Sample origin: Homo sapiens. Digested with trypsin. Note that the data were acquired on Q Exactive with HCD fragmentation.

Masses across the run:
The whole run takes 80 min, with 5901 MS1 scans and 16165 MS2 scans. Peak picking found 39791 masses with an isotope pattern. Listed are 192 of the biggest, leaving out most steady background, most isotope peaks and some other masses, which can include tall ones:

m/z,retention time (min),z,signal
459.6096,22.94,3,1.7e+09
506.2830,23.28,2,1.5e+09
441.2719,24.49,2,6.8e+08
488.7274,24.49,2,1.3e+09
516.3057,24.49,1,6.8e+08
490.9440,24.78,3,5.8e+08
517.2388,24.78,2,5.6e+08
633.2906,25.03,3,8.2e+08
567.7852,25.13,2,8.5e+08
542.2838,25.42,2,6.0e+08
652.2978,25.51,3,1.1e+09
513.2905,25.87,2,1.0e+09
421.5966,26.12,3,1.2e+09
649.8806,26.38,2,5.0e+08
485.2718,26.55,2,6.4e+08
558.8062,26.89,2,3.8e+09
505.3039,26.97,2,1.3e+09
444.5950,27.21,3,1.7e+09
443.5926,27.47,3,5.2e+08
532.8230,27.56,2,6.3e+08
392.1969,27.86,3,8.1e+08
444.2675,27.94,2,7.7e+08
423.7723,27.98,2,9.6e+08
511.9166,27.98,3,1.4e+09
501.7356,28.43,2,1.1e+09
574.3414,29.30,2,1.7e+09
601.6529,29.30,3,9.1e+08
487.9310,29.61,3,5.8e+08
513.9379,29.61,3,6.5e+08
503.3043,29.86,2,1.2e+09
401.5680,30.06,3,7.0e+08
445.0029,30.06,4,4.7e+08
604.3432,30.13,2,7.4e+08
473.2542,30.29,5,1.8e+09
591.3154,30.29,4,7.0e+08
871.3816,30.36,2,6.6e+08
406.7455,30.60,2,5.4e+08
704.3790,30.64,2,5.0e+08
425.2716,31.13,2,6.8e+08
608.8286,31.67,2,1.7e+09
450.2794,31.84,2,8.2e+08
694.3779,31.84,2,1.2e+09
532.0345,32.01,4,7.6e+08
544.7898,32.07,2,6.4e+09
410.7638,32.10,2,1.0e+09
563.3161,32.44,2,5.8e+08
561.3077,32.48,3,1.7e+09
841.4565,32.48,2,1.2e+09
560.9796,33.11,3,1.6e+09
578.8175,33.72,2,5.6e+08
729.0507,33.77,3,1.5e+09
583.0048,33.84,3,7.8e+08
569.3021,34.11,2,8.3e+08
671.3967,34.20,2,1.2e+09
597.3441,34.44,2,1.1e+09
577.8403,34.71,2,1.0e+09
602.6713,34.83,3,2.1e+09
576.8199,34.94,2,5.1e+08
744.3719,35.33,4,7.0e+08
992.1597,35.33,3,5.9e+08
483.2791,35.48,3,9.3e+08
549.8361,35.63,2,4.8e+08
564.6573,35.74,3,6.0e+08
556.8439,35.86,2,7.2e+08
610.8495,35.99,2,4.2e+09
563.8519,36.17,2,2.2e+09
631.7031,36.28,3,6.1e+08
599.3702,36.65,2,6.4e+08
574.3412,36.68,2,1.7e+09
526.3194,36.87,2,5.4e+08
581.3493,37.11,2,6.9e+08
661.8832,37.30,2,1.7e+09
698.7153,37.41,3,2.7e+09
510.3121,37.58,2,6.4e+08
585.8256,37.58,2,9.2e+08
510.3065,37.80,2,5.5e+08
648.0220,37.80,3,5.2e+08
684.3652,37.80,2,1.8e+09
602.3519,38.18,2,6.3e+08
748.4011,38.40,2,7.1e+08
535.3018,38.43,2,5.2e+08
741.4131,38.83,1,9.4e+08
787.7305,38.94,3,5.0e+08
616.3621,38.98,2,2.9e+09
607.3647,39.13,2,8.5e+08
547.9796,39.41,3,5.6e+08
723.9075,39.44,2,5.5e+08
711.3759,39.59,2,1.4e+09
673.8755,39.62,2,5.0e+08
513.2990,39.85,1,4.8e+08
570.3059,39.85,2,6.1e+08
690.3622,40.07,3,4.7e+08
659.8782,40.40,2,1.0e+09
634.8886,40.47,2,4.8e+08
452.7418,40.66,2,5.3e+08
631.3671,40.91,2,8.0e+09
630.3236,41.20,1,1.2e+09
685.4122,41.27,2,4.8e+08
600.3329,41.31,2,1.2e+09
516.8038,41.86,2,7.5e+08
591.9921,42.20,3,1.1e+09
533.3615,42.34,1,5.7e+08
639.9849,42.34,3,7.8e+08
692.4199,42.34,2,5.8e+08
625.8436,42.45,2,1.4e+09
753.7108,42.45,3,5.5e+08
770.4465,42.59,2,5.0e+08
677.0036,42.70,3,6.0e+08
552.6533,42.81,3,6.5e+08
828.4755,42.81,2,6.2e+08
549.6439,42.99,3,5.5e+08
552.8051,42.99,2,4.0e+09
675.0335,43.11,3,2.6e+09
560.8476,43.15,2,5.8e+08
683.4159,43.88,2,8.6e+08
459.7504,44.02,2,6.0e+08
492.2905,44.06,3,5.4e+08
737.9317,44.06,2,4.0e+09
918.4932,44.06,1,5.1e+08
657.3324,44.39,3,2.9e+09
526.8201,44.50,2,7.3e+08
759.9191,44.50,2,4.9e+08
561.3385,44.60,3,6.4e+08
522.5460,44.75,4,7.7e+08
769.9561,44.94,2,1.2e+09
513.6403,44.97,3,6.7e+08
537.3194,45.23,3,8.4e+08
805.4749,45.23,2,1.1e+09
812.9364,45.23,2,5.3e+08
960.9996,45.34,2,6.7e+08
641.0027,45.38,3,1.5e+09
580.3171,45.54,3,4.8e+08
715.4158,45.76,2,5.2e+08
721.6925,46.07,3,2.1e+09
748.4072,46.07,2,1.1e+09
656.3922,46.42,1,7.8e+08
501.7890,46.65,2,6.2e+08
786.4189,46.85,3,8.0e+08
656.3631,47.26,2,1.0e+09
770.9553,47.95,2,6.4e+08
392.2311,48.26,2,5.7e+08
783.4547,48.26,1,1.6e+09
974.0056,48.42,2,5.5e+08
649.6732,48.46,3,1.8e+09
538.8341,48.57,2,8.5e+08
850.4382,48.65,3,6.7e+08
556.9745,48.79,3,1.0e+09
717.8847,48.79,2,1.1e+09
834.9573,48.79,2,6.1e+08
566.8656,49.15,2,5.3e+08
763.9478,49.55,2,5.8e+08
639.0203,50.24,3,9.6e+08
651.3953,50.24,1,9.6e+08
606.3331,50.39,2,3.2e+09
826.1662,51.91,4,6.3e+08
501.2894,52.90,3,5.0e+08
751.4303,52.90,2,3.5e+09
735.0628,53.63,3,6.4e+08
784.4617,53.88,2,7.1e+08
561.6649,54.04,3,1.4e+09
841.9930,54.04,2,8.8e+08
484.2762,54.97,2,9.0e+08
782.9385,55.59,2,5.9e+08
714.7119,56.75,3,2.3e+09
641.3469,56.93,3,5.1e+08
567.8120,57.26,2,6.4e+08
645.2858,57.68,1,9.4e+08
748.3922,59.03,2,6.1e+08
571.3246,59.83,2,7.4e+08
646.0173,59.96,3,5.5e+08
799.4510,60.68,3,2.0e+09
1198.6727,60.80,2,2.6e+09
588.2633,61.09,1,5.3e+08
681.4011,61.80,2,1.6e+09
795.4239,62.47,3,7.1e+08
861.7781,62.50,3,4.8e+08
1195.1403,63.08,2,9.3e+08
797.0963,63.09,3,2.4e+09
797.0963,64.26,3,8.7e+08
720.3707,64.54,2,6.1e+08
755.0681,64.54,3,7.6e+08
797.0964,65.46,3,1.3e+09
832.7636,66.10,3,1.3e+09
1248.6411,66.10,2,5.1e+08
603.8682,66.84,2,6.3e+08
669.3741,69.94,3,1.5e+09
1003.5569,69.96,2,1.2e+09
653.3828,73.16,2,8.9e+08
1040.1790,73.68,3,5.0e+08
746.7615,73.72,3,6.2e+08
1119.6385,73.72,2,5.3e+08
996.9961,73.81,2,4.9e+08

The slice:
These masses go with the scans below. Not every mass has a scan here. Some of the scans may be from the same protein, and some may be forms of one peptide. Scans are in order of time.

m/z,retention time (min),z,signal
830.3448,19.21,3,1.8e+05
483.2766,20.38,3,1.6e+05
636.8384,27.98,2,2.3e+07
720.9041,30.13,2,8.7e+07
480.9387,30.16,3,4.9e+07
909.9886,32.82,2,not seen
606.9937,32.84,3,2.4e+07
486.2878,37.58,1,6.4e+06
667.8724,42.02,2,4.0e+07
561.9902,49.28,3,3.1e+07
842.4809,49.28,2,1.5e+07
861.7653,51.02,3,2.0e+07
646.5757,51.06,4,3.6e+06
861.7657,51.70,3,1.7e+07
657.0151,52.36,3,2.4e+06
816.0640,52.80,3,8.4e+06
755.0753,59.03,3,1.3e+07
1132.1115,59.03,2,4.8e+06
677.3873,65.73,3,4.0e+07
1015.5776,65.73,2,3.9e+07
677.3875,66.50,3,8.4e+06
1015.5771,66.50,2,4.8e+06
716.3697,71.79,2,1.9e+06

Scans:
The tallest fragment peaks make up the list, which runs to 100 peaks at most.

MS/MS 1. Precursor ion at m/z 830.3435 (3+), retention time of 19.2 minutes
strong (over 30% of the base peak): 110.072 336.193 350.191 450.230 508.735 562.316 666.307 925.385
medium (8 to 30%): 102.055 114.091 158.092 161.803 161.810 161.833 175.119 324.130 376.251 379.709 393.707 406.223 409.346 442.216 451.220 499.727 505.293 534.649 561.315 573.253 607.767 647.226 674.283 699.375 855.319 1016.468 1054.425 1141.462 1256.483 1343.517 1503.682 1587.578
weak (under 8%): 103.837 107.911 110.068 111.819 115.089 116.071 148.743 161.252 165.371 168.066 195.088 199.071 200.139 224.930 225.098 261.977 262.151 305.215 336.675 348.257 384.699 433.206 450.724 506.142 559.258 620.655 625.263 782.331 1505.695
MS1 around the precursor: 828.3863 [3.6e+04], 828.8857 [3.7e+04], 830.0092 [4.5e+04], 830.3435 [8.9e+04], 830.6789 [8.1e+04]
Matches:
- [TMTpro]-AEGHSDDESDSEGSDSESTSR picked at isotope +1: 0.99
Ions assigned: imm. E 102.06, imm. H 110.07, y_1-NH3 158.09, y_1 175.12, GH internal 195.09, HS internal 225.10, y_2 262.15, cleaved tag 305.22, EGH internal 324.13, a_1 348.26, b_4++ 350.19, b_1 376.25, b_5-H2O++ 384.70, b_5++ 393.71, y_4-NH3 433.21, b_6-H2O++ 442.22, y_4 450.23, b_6++ 451.22, b_7-H2O++ 499.73, b_2 505.29, b_7++ 508.74, b_3 562.32, b_8++ 573.25, b_9-H2O++ 607.77, y_6 666.31, b_10++ 674.28, b_4 699.38, y_9 925.39, b_7 1016.47, y_10 1054.43, y_11 1141.46, y_12 1256.48, y_13 1343.52, y_15 1587.58

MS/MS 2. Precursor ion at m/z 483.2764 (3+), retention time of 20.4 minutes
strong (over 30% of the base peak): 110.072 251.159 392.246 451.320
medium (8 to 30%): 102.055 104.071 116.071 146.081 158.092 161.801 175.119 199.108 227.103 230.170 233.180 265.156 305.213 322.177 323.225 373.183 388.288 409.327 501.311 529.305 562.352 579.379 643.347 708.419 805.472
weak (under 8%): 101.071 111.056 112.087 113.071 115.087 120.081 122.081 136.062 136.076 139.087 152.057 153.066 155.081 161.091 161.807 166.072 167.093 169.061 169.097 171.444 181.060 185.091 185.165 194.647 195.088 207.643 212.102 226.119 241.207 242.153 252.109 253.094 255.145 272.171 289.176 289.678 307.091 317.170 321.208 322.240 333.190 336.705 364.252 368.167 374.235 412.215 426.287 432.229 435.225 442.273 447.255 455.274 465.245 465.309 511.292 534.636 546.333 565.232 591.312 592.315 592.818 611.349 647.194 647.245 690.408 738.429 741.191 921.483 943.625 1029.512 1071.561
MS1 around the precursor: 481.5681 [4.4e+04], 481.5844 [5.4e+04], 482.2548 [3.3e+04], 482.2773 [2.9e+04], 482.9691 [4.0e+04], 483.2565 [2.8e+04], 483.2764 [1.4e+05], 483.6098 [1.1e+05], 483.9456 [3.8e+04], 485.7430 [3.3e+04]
Matches:
- [TMTpro]-SHNPEQK[TMTpro]: 0.99
Ions assigned: imm. Q 101.07, imm. E 102.06, imm. H 110.07, b_2++ 265.16, cleaved tag 305.21, b_3++ 322.18, a_1 364.25, b_1 392.25, b_5++ 435.23, y_1 451.32, a_2 501.31, b_2-H2O 511.29, b_2 529.31, y_2-NH3 562.35, y_2 579.38, b_3 643.35, y_3-H2O 690.41, y_3 708.42, y_4 805.47

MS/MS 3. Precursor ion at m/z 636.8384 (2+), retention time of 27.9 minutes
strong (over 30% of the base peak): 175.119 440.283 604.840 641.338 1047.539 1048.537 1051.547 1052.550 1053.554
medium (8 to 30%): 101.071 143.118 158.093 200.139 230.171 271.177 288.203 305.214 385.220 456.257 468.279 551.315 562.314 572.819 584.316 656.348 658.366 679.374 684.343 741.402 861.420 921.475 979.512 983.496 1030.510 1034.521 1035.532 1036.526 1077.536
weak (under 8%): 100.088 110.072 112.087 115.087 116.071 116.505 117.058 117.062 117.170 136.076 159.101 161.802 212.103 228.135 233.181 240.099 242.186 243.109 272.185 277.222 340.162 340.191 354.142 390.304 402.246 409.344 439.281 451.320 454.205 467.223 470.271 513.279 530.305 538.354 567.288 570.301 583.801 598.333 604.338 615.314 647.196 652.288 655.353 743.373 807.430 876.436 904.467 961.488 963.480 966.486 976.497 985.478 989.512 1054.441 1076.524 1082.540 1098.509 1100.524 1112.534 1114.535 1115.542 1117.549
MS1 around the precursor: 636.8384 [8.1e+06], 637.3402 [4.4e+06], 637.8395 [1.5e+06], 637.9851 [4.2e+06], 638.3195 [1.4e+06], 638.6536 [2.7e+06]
Matches:
- [TMTpro]-YM[Oxidation]QQNIR: 0.99
Ions assigned: imm. Q 101.07, imm. R-NH3 112.09, imm. Y 136.08, y_1-NH3 158.09, y_1 175.12, y_2-NH3 271.18, y_2 288.20, cleaved tag 305.21, y_3-NH3 385.22, y_3 402.25, a_1 440.28, b_1 468.28, y_4-NH3 513.28, y_4 530.31, b_2-CH4SO 551.32, precursor-CH4SO++ 604.84, b_2 615.31, y_5-NH3 641.34, y_5 658.37, b_3-CH4SO 679.37, y_6-CH4SO 741.40, b_3 743.37, b_4-CH4SO 807.43, b_5-CH4SO 921.48, b_5 985.48

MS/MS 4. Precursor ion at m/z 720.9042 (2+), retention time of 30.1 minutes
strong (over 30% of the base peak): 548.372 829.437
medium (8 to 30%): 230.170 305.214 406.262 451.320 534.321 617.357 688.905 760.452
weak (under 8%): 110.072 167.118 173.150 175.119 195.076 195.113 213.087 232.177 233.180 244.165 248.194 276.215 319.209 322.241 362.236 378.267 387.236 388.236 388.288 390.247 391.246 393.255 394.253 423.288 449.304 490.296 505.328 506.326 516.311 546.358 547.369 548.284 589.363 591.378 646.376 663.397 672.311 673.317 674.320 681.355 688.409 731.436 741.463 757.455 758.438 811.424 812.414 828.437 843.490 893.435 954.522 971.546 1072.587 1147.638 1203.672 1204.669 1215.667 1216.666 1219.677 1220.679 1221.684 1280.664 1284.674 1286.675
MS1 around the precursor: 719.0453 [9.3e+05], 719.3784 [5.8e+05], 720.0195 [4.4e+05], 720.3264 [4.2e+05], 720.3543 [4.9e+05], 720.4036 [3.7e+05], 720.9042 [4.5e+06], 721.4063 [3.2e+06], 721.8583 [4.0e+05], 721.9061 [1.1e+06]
Matches:
- [TMTpro]-TQM[Oxidation]PDPK[TMTpro]: 0.99
Ions assigned: PD internal 213.09, cleaved tag 305.21, a_1 378.27, b_1 406.26, y_1 451.32, a_2 506.33, b_2-H2O 516.31, b_2 534.32, y_2 548.37, b_3-CH4SO 617.36, y_3-NH3 646.38, y_3 663.40, b_3 681.36, precursor-CH4SO++ 688.91, y_4 760.45, b_5-CH4SO 829.44, y_5-CH4SO 843.49, b_5 893.44, y_6-CH4SO 971.55

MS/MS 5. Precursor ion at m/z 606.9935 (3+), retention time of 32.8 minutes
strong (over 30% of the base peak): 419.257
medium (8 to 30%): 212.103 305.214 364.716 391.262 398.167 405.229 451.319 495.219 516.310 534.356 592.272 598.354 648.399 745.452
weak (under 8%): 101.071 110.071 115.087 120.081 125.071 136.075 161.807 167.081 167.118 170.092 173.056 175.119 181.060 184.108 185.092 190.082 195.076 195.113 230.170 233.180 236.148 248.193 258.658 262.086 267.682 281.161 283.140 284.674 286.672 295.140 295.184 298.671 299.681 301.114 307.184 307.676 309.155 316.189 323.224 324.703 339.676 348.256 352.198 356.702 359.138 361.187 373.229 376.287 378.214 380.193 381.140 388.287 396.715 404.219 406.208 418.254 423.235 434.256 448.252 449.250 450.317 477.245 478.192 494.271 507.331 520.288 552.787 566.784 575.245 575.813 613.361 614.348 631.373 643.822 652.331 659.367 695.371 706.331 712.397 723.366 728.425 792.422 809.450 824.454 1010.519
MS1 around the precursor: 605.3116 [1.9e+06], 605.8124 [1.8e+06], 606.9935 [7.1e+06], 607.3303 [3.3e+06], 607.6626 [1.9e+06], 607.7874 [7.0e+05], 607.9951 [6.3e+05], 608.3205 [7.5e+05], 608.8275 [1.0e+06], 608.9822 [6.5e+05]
Matches:
- [TMTpro]-NPPPNADPNM[Oxidation]K[TMTpro]: 0.99
Ions assigned: y_2-CH4SO++ 267.68, PNA internal 283.14, y_2++ 299.68, NAD internal 301.11, cleaved tag 305.21, PPN internal 309.16, y_3-CH4SO++ 324.70, y_3++ 356.70, PNM[Oxidation] internal 359.14, y_4-CH4SO++ 373.23, PPNA internal 380.19, a_1 391.26, y_4-NH3++ 396.72, PNAD internal 398.17, y_4++ 405.23, PPPN internal 406.21, b_1 419.26, y_1 451.32, PPPNA internal 477.25, PPNAD internal 495.22, b_2 516.31, y_2-CH4SO 534.36, PPPNAD internal 592.27, y_2 598.35, b_3 613.36, y_9-NH3++ 643.82, y_3-CH4SO 648.40, y_9++ 652.33, y_3-NH3 695.37, y_3 712.40, y_4-CH4SO 745.45, y_4-NH3 792.42, y_4 809.45, b_5 824.45, b_7 1010.52

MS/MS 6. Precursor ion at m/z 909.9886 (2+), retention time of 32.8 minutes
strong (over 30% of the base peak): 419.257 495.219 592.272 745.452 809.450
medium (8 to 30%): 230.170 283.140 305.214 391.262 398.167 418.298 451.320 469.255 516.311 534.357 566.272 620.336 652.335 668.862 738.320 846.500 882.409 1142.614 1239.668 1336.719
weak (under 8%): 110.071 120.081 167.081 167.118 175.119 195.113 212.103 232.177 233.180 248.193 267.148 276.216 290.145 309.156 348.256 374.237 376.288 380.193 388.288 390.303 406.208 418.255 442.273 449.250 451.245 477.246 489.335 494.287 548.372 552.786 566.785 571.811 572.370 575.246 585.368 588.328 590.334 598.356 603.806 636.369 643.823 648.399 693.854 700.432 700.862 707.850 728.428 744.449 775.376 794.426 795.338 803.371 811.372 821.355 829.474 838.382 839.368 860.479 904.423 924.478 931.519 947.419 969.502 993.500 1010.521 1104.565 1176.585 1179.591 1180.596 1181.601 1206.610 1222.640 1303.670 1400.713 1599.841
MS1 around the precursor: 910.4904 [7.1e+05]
The same neutral mass as scan 5, at another charge and at about the same time. Shared peaks include scan 5's b_1, b_2, b_7, y_1, y_2, y_4 and y_9++.
Matches:
- [TMTpro]-NPPPNADPNM[Oxidation]K[TMTpro]: 0.99
Ions assigned: PNA internal 283.14, cleaved tag 305.21, PPN internal 309.16, PPNA internal 380.19, a_1 391.26, PNAD internal 398.17, PPPN internal 406.21, b_1 419.26, y_1 451.32, PPPNA internal 477.25, PPNAD internal 495.22, b_2 516.31, y_2-CH4SO 534.36, y_8-CH4SO++ 571.81, a_3 585.37, PPPNAD internal 592.27, y_2 598.36, y_8++ 603.81, y_9-CH4SO++ 620.34, y_9-NH3++ 643.82, y_3-CH4SO 648.40, y_9++ 652.34, y_10-CH4SO++ 668.86, y_10++ 700.86, y_4-CH4SO 745.45, y_4 809.45, y_5-CH4SO 860.48, y_5 924.48, y_6-CH4SO 931.52, b_7-NH3 993.50, b_7 1010.52, y_8-CH4SO 1142.61, y_8 1206.61, y_9-CH4SO 1239.67, y_9 1303.67, y_10-CH4SO 1336.72, y_10 1400.71

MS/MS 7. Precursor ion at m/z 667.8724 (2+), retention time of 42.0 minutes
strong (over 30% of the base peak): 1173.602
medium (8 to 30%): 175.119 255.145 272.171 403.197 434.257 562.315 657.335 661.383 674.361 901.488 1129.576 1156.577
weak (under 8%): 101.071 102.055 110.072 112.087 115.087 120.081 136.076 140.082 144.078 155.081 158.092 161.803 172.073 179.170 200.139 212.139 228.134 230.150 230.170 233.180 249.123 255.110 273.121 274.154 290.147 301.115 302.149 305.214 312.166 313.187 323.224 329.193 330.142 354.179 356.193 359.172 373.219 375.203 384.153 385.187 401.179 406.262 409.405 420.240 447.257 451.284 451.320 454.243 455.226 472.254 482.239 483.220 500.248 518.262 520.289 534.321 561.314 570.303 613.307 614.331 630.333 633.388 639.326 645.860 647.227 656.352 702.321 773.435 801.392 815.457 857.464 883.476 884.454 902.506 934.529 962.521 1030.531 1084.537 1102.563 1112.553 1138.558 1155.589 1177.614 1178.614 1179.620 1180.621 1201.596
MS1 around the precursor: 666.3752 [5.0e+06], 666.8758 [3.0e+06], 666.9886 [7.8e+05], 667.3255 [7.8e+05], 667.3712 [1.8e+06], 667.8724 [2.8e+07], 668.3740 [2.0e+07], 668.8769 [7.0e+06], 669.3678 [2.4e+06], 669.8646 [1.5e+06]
Matches:
- [TMTpro]-EQVPGFTPR: 0.99
Ions assigned: imm. Q 101.07, imm. E 102.06, imm. R-NH3 112.09, imm. F 120.08, y_1-NH3 158.09, y_1 175.12, y_2-NH3 255.15, y_2 272.17, PGF internal 302.15, cleaved tag 305.21, y_3-NH3 356.19, y_3 373.22, PGFT internal 403.20, a_1 406.26, b_1 434.26, PGFTP internal 500.25, y_4 520.29, a_2 534.32, b_2 562.32, a_3 633.39, y_6-H2O 656.35, y_6-NH3 657.34, b_3 661.38, y_6 674.36, y_7 773.44, b_5 815.46, y_8-H2O 883.48, y_8-NH3 884.45, y_8 901.49, a_6 934.53, b_6 962.52

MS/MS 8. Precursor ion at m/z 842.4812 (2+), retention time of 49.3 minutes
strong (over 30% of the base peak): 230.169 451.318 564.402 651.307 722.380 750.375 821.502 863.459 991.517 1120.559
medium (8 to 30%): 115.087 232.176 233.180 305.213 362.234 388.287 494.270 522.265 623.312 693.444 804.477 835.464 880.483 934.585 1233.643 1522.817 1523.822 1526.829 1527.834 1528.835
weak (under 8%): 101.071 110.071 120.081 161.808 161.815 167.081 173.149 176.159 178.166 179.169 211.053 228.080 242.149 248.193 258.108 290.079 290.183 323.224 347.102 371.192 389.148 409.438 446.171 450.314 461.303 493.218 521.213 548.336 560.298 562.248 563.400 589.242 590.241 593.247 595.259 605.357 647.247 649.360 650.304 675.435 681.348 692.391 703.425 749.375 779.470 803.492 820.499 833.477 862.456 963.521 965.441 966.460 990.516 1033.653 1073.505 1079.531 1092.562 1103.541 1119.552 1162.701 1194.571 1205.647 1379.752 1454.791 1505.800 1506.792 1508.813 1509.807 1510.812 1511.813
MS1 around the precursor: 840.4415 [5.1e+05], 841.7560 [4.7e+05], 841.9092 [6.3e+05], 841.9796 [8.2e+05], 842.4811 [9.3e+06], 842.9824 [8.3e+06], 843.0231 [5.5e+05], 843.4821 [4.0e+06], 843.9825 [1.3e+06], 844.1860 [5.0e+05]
Matches:
- [TMTpro]-GC[Carbamidomethyl]EVIQEIK[TMTpro]: 0.99
Ions assigned: imm. Q 101.07, IQ internal 242.15, QE internal 258.11, C[Carbamidomethyl]E internal 290.08, cleaved tag 305.21, b_1 362.23, IQE internal 371.19, C[Carbamidomethyl]EV internal 389.15, y_1 451.32, a_2 494.27, b_2 522.27, y_2 564.40, a_3 623.31, b_3 651.31, y_3-H2O 675.44, y_3 693.44, a_4 722.38, b_4 750.38, y_4-H2O 803.49, y_4-NH3 804.48, y_4 821.50, precursor-H2O++ 833.48, a_5 835.46, b_5 863.46, y_5 934.59, a_6 963.52, b_6 991.52, y_6 1033.65, a_7 1092.56, b_7-NH3 1103.54, b_7 1120.56, y_7 1162.70, a_8 1205.65, b_8 1233.64

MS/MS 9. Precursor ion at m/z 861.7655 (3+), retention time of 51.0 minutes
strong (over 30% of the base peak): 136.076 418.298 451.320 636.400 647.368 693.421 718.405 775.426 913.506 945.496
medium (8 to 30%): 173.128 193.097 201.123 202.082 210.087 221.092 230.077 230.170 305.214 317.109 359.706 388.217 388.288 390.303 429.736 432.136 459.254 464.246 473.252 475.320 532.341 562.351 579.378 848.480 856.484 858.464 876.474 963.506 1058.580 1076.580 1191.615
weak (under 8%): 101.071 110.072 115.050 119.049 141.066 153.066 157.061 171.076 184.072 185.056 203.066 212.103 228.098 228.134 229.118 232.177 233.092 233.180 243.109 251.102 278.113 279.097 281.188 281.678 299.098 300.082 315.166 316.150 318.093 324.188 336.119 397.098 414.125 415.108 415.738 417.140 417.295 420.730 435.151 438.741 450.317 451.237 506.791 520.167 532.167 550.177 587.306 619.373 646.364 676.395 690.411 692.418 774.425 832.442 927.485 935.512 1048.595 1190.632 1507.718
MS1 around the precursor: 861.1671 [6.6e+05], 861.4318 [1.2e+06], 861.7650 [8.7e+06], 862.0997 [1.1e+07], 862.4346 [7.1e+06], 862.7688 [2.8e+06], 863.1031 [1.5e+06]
Matches:
- [TMTpro]-IGGDAGTSLNSN[Deamidated]DYGYGGQK[TMTpro]: 0.90
- [TMTpro]-IGGDAGTSLN[Deamidated]SNDYGYGGQK[TMTpro]: 0.05
Localization is not certain.
Ions assigned, taking the likeliest candidate: imm. Q 101.07, GG internal 115.05, imm. Y 136.08, SL-CO internal 173.13, NS-H2O internal 184.07, SN[Deamidated]-H2O internal 185.06, YG-CO internal 193.10, SL internal 201.12, NS internal 202.08, SN[Deamidated] internal 203.07, YG internal 221.09, LN internal 228.13, GGD internal 230.08, GGQ internal 243.11, DY-CO internal 251.10, GYG internal 278.11, DY internal 279.10, y_2-NH3++ 281.68, NSN[Deamidated]-H2O internal 299.10, SN[Deamidated]D-H2O internal 300.08, cleaved tag 305.21, SLN internal 315.17, NSN[Deamidated] internal 317.11, SN[Deamidated]D internal 318.09, DYG internal 336.12, a_1 390.30, b_1 418.30, NSN[Deamidated]D internal 432.14, y_1 451.32, b_2 475.32, b_3 532.34, y_2-NH3 562.35, y_2 579.38, y_3-NH3 619.37, y_3 636.40, b_4 647.37, y_4-NH3 676.40, a_5 690.41, y_4 693.42, b_5 718.41, b_6 775.43, a_7 848.48, y_5 856.48, b_7-H2O 858.46, b_7 876.47, y_6 913.51, a_8 935.51, b_8-H2O 945.50, b_8 963.51, a_9 1048.60, b_9-H2O 1058.58, b_9 1076.58, b_10 1190.63, b_13 1507.72

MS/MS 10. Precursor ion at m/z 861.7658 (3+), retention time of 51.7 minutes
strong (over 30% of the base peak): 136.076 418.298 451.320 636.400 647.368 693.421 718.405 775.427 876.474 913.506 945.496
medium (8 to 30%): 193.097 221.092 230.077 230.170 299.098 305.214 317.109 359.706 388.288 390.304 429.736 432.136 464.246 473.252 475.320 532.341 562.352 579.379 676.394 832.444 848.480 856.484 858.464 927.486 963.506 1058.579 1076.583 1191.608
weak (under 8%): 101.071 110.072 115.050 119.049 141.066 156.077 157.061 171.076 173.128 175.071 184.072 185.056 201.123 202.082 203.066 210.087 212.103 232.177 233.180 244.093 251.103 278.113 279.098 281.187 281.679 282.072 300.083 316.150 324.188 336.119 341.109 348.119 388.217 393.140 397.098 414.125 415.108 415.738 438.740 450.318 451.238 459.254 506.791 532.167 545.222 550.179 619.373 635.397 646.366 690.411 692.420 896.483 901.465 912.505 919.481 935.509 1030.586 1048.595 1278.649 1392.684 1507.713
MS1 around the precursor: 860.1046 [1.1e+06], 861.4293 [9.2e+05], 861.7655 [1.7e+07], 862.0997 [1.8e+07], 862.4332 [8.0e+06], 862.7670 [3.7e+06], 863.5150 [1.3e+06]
The same precursor as scan 9. A modification may sit on another residue here, which would move the fragments between the two sites. Recurring here: that scan's b_9, b_13, y_1, y_2, y_3, y_4, y_5 and y_6.
Matches:
- [TMTpro]-IGGDAGTSLN[Deamidated]SNDYGYGGQK[TMTpro]: 0.80
- [TMTpro]-IGGDAGTSLNSN[Deamidated]DYGYGGQK[TMTpro]: 0.15
Localization is not certain.
Ions assigned, taking the likeliest candidate: imm. Q 101.07, GG internal 115.05, imm. Y 136.08, SL-CO internal 173.13, N[Deamidated]S-CO internal 175.07, SN-H2O internal 184.07, N[Deamidated]S-H2O internal 185.06, YG-CO internal 193.10, SL internal 201.12, SN internal 202.08, N[Deamidated]S internal 203.07, YG internal 221.09, ND internal 230.08, GDA internal 244.09, DY-CO internal 251.10, GYG internal 278.11, DY internal 279.10, y_2-NH3++ 281.68, N[Deamidated]SN-H2O internal 299.10, cleaved tag 305.21, SLN[Deamidated] internal 316.15, N[Deamidated]SN internal 317.11, DYG internal 336.12, a_1 390.30, NDY internal 393.14, b_1 418.30, N[Deamidated]SND internal 432.14, y_1 451.32, b_2 475.32, b_3 532.34, y_2-NH3 562.35, y_2 579.38, y_3-NH3 619.37, y_3 636.40, b_4 647.37, y_4-NH3 676.39, a_5 690.41, y_4 693.42, b_5 718.41, b_6 775.43, a_7 848.48, y_5 856.48, b_7-H2O 858.46, b_7 876.47, y_6-NH3 896.48, y_6 913.51, a_8 935.51, b_8-H2O 945.50, b_8 963.51, a_9 1048.60, b_9-H2O 1058.58, b_9 1076.58, b_10 1191.61, b_11 1278.65, b_12 1392.68, b_13 1507.71

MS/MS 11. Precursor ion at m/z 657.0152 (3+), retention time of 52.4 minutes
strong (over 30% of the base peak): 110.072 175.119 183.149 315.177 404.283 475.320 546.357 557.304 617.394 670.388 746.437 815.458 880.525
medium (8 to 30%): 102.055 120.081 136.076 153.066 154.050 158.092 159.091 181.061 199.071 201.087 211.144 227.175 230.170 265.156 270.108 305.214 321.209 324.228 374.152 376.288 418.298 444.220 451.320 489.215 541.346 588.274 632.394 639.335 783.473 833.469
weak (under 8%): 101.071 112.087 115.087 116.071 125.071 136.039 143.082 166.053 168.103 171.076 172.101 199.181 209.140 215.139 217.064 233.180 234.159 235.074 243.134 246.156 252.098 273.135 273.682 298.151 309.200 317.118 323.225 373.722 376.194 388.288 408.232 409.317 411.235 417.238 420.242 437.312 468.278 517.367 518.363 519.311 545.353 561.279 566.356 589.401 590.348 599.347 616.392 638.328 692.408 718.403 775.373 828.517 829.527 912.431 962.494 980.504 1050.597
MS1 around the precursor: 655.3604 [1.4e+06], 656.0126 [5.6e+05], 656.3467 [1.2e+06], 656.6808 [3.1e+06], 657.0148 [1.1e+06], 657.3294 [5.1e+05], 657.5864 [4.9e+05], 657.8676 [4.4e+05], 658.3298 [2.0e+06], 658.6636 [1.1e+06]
Matches:
- [TMTpro]-VAAAESMPFLLEC[Carbamidomethyl]AR: 0.75
- something else: 0.25
Ions assigned: imm. E 102.06, imm. R-NH3 112.09, imm. F 120.08, y_1-NH3 158.09, y_1 175.12, y_2 246.16, cleaved tag 305.21, a_1 376.29, b_1 404.28, b_2 475.32, a_3 518.36, b_3 546.36, a_4 589.40, b_4 617.39, b_5 746.44, b_6-H2O 815.46, b_6 833.47

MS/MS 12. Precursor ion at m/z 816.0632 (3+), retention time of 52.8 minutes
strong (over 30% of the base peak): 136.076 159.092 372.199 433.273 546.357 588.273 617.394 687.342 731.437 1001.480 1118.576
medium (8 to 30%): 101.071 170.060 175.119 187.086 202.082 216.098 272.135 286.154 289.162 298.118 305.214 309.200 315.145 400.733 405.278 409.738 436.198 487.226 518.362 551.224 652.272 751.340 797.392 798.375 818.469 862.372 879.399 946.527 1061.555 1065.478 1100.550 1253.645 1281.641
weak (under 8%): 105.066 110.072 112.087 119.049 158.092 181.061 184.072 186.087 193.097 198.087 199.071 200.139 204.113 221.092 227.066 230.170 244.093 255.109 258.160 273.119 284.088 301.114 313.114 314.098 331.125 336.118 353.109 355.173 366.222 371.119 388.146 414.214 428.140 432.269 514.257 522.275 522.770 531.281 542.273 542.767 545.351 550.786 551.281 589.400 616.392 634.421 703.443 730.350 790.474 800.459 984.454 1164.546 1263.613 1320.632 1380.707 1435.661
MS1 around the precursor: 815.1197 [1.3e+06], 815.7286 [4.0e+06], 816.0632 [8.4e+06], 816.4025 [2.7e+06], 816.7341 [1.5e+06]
Matches:
- [TMTpro]-QIANSQDGYVWQVTDM[Oxidation]NR picked at isotope +1: 0.99
Ions assigned: imm. Q 101.07, imm. R-NH3 112.09, imm. Y 136.08, y_1-NH3 158.09, imm. W 159.09, y_1 175.12, NS-H2O internal 184.07, AN internal 186.09, GY-CO internal 193.10, SQ-H2O internal 198.09, NS internal 202.08, SQ internal 216.10, GY internal 221.09, QD internal 244.09, ANS-H2O internal 255.11, VW-CO internal 258.16, y_2-NH3 272.14, ANS internal 273.12, VW internal 286.15, y_2 289.16, QDG internal 301.11, cleaved tag 305.21, SQD-H2O internal 313.11, WQ internal 315.15, SQD internal 331.13, DGY internal 336.12, y_3-CH4SO 372.20, SQDG internal 388.15, a_1 405.28, VWQ internal 414.21, b_1 433.27, y_3 436.20, y_4-CH4SO 487.23, a_2 518.36, b_2 546.36, y_4 551.22, y_5-CH4SO 588.27, a_3 589.40, b_3 617.39, y_5 652.27, y_6-CH4SO 687.34, a_4 703.44, b_4 731.44, y_6 751.34, a_5 790.47, b_5-H2O 800.46, b_5 818.47, y_7-NH3 862.37, y_7 879.40, b_6 946.53, y_8-CH4SO 1001.48, b_7 1061.56, y_8 1065.48, y_9-CH4SO 1100.55, b_8 1118.58, y_9 1164.55, a_9 1253.65, y_10-CH4SO 1263.61, b_9 1281.64, y_11-CH4SO 1320.63, b_10 1380.71, y_12-CH4SO 1435.66

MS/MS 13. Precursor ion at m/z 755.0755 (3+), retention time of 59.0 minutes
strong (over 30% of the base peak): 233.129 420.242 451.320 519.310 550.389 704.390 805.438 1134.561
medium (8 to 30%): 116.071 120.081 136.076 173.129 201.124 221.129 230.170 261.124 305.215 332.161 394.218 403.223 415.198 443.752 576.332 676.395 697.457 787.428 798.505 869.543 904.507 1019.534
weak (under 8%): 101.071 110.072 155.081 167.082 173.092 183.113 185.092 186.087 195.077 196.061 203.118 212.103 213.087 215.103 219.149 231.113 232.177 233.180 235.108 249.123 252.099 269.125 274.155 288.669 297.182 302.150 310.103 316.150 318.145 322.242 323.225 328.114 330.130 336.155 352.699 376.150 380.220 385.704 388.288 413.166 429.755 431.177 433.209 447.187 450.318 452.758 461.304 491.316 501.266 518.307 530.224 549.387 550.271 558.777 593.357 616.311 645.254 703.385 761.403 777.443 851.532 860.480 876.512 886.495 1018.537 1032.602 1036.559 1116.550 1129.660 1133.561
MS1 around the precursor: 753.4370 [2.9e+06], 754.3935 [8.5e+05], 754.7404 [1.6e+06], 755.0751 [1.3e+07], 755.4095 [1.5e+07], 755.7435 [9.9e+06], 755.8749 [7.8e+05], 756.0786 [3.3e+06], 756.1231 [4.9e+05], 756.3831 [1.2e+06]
Matches:
- [TMTpro]-DVGQTVDDPYATFVK[TMTpro]: 0.99
Ions assigned: imm. Q 101.07, imm. F 120.08, imm. Y 136.08, AT-H2O internal 155.08, AT internal 173.09, TV-CO internal 173.13, TV-H2O internal 183.11, DP-CO internal 185.09, GQ internal 186.09, TV internal 201.12, DP internal 213.09, VD internal 215.10, TF-CO internal 221.13, TF-H2O internal 231.11, PY-CO internal 233.13, YA internal 235.11, TF internal 249.12, PY internal 261.12, cleaved tag 305.22, TVD internal 316.15, YAT-H2O internal 318.15, DDP internal 328.11, VDD internal 330.13, PYA internal 332.16, YAT internal 336.16, DPY internal 376.15, b_1 420.24, TVDD internal 431.18, PYAT internal 433.21, DPYA internal 447.19, y_1 451.32, a_2 491.32, b_2 519.31, y_2 550.39, b_3 576.33, a_4 676.40, y_3 697.46, b_4 704.39, a_5 777.44, b_5-H2O 787.43, y_4 798.51, b_5 805.44, y_5-H2O 851.53, y_5 869.54, a_6 876.51, b_6-H2O 886.50, b_6 904.51, b_7 1019.53, y_6 1032.60, b_8-H2O 1116.55, y_7 1129.66, b_8 1134.56

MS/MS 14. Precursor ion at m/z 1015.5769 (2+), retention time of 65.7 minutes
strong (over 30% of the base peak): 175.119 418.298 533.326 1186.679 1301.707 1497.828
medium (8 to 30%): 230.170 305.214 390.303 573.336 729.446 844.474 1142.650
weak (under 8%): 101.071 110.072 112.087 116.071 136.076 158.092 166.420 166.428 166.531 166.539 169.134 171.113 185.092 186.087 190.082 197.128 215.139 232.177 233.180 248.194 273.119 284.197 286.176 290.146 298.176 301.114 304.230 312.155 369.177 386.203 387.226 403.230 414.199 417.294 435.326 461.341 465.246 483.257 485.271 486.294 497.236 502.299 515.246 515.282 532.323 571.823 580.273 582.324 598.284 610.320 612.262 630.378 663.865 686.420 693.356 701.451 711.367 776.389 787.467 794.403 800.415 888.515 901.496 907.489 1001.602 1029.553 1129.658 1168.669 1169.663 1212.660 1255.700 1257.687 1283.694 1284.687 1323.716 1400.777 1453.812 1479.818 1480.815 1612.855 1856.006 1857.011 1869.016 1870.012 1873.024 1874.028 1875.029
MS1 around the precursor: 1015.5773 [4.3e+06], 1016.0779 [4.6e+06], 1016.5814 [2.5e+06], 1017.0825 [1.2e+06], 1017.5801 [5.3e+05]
Matches:
- [TMTpro]-IDPVN[Deamidated]GQITTIAVLDR: 0.99
Ions assigned: imm. Q 101.07, imm. R-NH3 112.09, y_1-NH3 158.09, PV-CO internal 169.13, AV internal 171.11, y_1 175.12, GQ internal 186.09, PV internal 197.13, IT internal 215.14, y_2-NH3 273.12, IAV internal 284.20, TIA internal 286.18, y_2 290.15, N[Deamidated]GQ internal 301.11, cleaved tag 305.21, DPV internal 312.16, PVN[Deamidated]G internal 369.18, y_3-NH3 386.20, TTIA internal 387.23, a_1 390.30, y_3 403.23, N[Deamidated]GQI internal 414.20, b_1 418.30, y_4-NH3 485.27, PVN[Deamidated]GQ internal 497.24, y_4 502.30, b_2 533.33, y_5 573.34, PVN[Deamidated]GQI internal 610.32, b_3 630.38, y_6 686.42, a_4 701.45, b_4 729.45, y_7 787.47, b_5 844.47, y_8 888.52, b_6 901.50, y_9 1001.60, b_7 1029.55, y_10 1129.66, y_11-H2O 1168.67, y_11-NH3 1169.66, y_11 1186.68, y_12-H2O 1283.69, y_12-NH3 1284.69, y_12 1301.71, y_13 1400.78, y_14-H2O 1479.82, y_14-H2O iso1 1480.82, y_14 1497.83, y_15 1612.86

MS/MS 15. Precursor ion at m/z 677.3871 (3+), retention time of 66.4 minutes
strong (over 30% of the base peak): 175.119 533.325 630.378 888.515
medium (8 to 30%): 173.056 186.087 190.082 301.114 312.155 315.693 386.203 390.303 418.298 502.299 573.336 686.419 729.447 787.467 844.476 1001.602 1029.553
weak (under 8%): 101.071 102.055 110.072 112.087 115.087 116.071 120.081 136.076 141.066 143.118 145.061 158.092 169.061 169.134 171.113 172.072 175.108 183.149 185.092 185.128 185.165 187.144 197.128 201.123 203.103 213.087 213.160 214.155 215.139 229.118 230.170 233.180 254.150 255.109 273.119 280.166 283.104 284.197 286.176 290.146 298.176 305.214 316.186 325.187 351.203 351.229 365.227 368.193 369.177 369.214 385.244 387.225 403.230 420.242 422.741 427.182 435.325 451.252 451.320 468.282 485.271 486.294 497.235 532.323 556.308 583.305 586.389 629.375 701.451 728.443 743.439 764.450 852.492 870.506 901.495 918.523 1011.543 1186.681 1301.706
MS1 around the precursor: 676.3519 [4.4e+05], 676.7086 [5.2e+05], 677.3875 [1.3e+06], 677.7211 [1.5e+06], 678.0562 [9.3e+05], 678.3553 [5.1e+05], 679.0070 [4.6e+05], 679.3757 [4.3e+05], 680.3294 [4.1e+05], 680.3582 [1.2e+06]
Same neutral mass as scan 14, in a different charge state. The peaks in common include that scan's y_4, y_5, y_6, y_7, y_8, y_9, y_11 and y_12.
Matches:
- [TMTpro]-IDPVN[Deamidated]GQITTIAVLDR: 0.99
Ions assigned: imm. Q 101.07, imm. R-NH3 112.09, AV-CO internal 143.12, N[Deamidated]G-CO internal 145.06, y_1-NH3 158.09, PV-CO internal 169.13, AV internal 171.11, N[Deamidated]G internal 173.06, TT-CO internal 175.11, y_1 175.12, DP-CO internal 185.09, IA internal 185.13, VL-CO internal 185.17, GQ internal 186.09, IT-CO internal 187.14, PV internal 197.13, LD-CO internal 201.12, TT internal 203.10, DP internal 213.09, VL internal 213.16, IT internal 215.14, LD internal 229.12, y_2-NH3 273.12, IAV internal 284.20, TIA internal 286.18, y_2 290.15, ITT-H2O internal 298.18, N[Deamidated]GQ internal 301.11, cleaved tag 305.21, DPV internal 312.16, ITT internal 316.19, PVN[Deamidated]G internal 369.18, TIAV internal 385.24, y_3-NH3 386.20, TTIA internal 387.23, a_1 390.30, y_3 403.23, b_1 418.30, DPVN[Deamidated] internal 427.18, y_4-NH3 485.27, PVN[Deamidated]GQ internal 497.24, y_4 502.30, b_2 533.33, y_5-NH3 556.31, y_5 573.34, b_3 630.38, y_6 686.42, a_4 701.45, b_4 729.45, y_7 787.47, b_5 844.48, y_8-H2O 870.51, y_8 888.52, b_6 901.50, y_9 1001.60, b_7-H2O 1011.54, b_7 1029.55, y_11 1186.68, y_12 1301.71

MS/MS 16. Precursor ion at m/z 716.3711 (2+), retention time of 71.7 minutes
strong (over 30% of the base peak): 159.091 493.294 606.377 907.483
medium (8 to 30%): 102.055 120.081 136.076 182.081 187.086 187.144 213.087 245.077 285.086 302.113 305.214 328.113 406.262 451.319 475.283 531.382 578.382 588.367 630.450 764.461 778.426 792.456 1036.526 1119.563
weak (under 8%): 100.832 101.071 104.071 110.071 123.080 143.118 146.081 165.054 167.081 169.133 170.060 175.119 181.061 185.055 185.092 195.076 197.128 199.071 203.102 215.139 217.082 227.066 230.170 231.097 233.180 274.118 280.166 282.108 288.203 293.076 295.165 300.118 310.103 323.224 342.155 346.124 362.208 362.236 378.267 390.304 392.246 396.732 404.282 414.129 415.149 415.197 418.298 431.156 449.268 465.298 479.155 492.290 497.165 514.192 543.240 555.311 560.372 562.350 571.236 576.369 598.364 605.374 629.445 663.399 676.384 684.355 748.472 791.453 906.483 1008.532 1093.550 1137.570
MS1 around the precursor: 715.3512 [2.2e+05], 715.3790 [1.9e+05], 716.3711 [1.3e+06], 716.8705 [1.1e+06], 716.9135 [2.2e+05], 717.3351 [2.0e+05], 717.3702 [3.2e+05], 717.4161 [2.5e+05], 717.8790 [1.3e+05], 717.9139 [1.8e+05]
Matches:
- [TMTpro]-TSIWDETLY: 0.99
Ions assigned: imm. E 102.06, imm. Y 136.08, imm. W 159.09, y_1 182.08, TL-CO internal 187.14, TL-H2O internal 197.13, ET-CO internal 203.10, ET-H2O internal 213.09, TL internal 215.14, DE-CO internal 217.08, DE-H2O internal 227.07, ET internal 231.10, DE internal 245.08, WD-CO internal 274.12, y_2 295.17, WD internal 302.11, cleaved tag 305.21, DET-H2O internal 328.11, DET internal 346.12, a_1 378.27, b_1 406.26, IWD internal 415.20, WDE internal 431.16, a_2 465.30, b_2-H2O 475.28, b_2 493.29, a_3 578.38, b_3-H2O 588.37, b_3 606.38, a_4 764.46, b_4 792.46, b_5 907.48, a_6 1008.53, b_6 1036.53, b_7-H2O 1119.56, b_7 1137.57

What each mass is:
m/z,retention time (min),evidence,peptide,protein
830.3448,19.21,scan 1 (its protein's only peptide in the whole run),[TMTpro]-AEGHSDDESDSEGSDSESTSR picked at isotope +1,STK26 (rests on one peptide)
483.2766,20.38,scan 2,[TMTpro]-SHNPEQK[TMTpro],MTHFD1
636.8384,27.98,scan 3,[TMTpro]-YM[Oxidation]QQNIR,CDH2
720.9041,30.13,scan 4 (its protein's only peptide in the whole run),[TMTpro]-TQM[Oxidation]PDPK[TMTpro],ZNF706 (rests on one peptide)
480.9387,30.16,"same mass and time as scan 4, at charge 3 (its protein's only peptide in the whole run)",[TMTpro]-TQM[Oxidation]PDPK[TMTpro],ZNF706 (rests on one peptide)
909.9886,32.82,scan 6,[TMTpro]-NPPPNADPNM[Oxidation]K[TMTpro],FUBP1
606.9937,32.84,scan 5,[TMTpro]-NPPPNADPNM[Oxidation]K[TMTpro],FUBP1
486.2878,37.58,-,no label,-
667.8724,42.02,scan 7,[TMTpro]-EQVPGFTPR,MTHFD1
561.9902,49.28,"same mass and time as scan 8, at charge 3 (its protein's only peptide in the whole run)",[TMTpro]-GC[Carbamidomethyl]EVIQEIK[TMTpro],RO60 (rests on one peptide)
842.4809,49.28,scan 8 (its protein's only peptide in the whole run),[TMTpro]-GC[Carbamidomethyl]EVIQEIK[TMTpro],RO60 (rests on one peptide)
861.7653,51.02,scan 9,[TMTpro]-IGGDAGTSLNSN[Deamidated]DYGYGGQK[TMTpro] (site uncertain),FUBP1
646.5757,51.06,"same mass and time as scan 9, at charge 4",[TMTpro]-IGGDAGTSLNSN[Deamidated]DYGYGGQK[TMTpro] (site uncertain),FUBP1
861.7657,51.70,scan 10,[TMTpro]-IGGDAGTSLN[Deamidated]SNDYGYGGQK[TMTpro] (site uncertain),FUBP1
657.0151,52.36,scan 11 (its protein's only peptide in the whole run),[TMTpro]-VAAAESMPFLLEC[Carbamidomethyl]AR (uncertain),"RANBP6, if the peptide is right (rests on one peptide)"
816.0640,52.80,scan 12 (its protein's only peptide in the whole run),[TMTpro]-QIANSQDGYVWQVTDM[Oxidation]NR picked at isotope +1,RO60 (rests on one peptide)
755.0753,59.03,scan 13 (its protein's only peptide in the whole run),[TMTpro]-DVGQTVDDPYATFVK[TMTpro],CFL1 (rests on one peptide)
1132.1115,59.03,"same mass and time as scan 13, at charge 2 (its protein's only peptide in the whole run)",[TMTpro]-DVGQTVDDPYATFVK[TMTpro],CFL1 (rests on one peptide)
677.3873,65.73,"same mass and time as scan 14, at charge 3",[TMTpro]-IDPVN[Deamidated]GQITTIAVLDR,CDH2
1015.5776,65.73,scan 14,[TMTpro]-IDPVN[Deamidated]GQITTIAVLDR,CDH2
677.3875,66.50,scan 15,[TMTpro]-IDPVN[Deamidated]GQITTIAVLDR,CDH2
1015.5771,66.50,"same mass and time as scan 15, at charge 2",[TMTpro]-IDPVN[Deamidated]GQITTIAVLDR,CDH2
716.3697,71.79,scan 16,[TMTpro]-TSIWDETLY,RRAGA (or a close relative)

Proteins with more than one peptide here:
- Scans 2 and 7: 2 peptides of C-1-tetrahydrofolate synthase, cytoplasmic (MTHFD1, P11586). These scans cover residues 29-37 and 872-878 of its 935 residues.
- Scans 3, 14 and 15: 2 peptides of Cadherin-2 (CDH2, P19022). These scans cover residues 527-533 and 546-561 of its 906 residues.
- Scans 5, 6, 9 and 10: 2 peptides of Far upstream element-binding protein 1 (FUBP1, Q96AE4). These scans cover residues 45-64 and 415-425 of its 644 residues.
- Scans 8 and 12: 2 peptides of RNA-binding protein RO60 (RO60, P10155). These scans cover residues 15-32 and 70-78 of its 538 residues.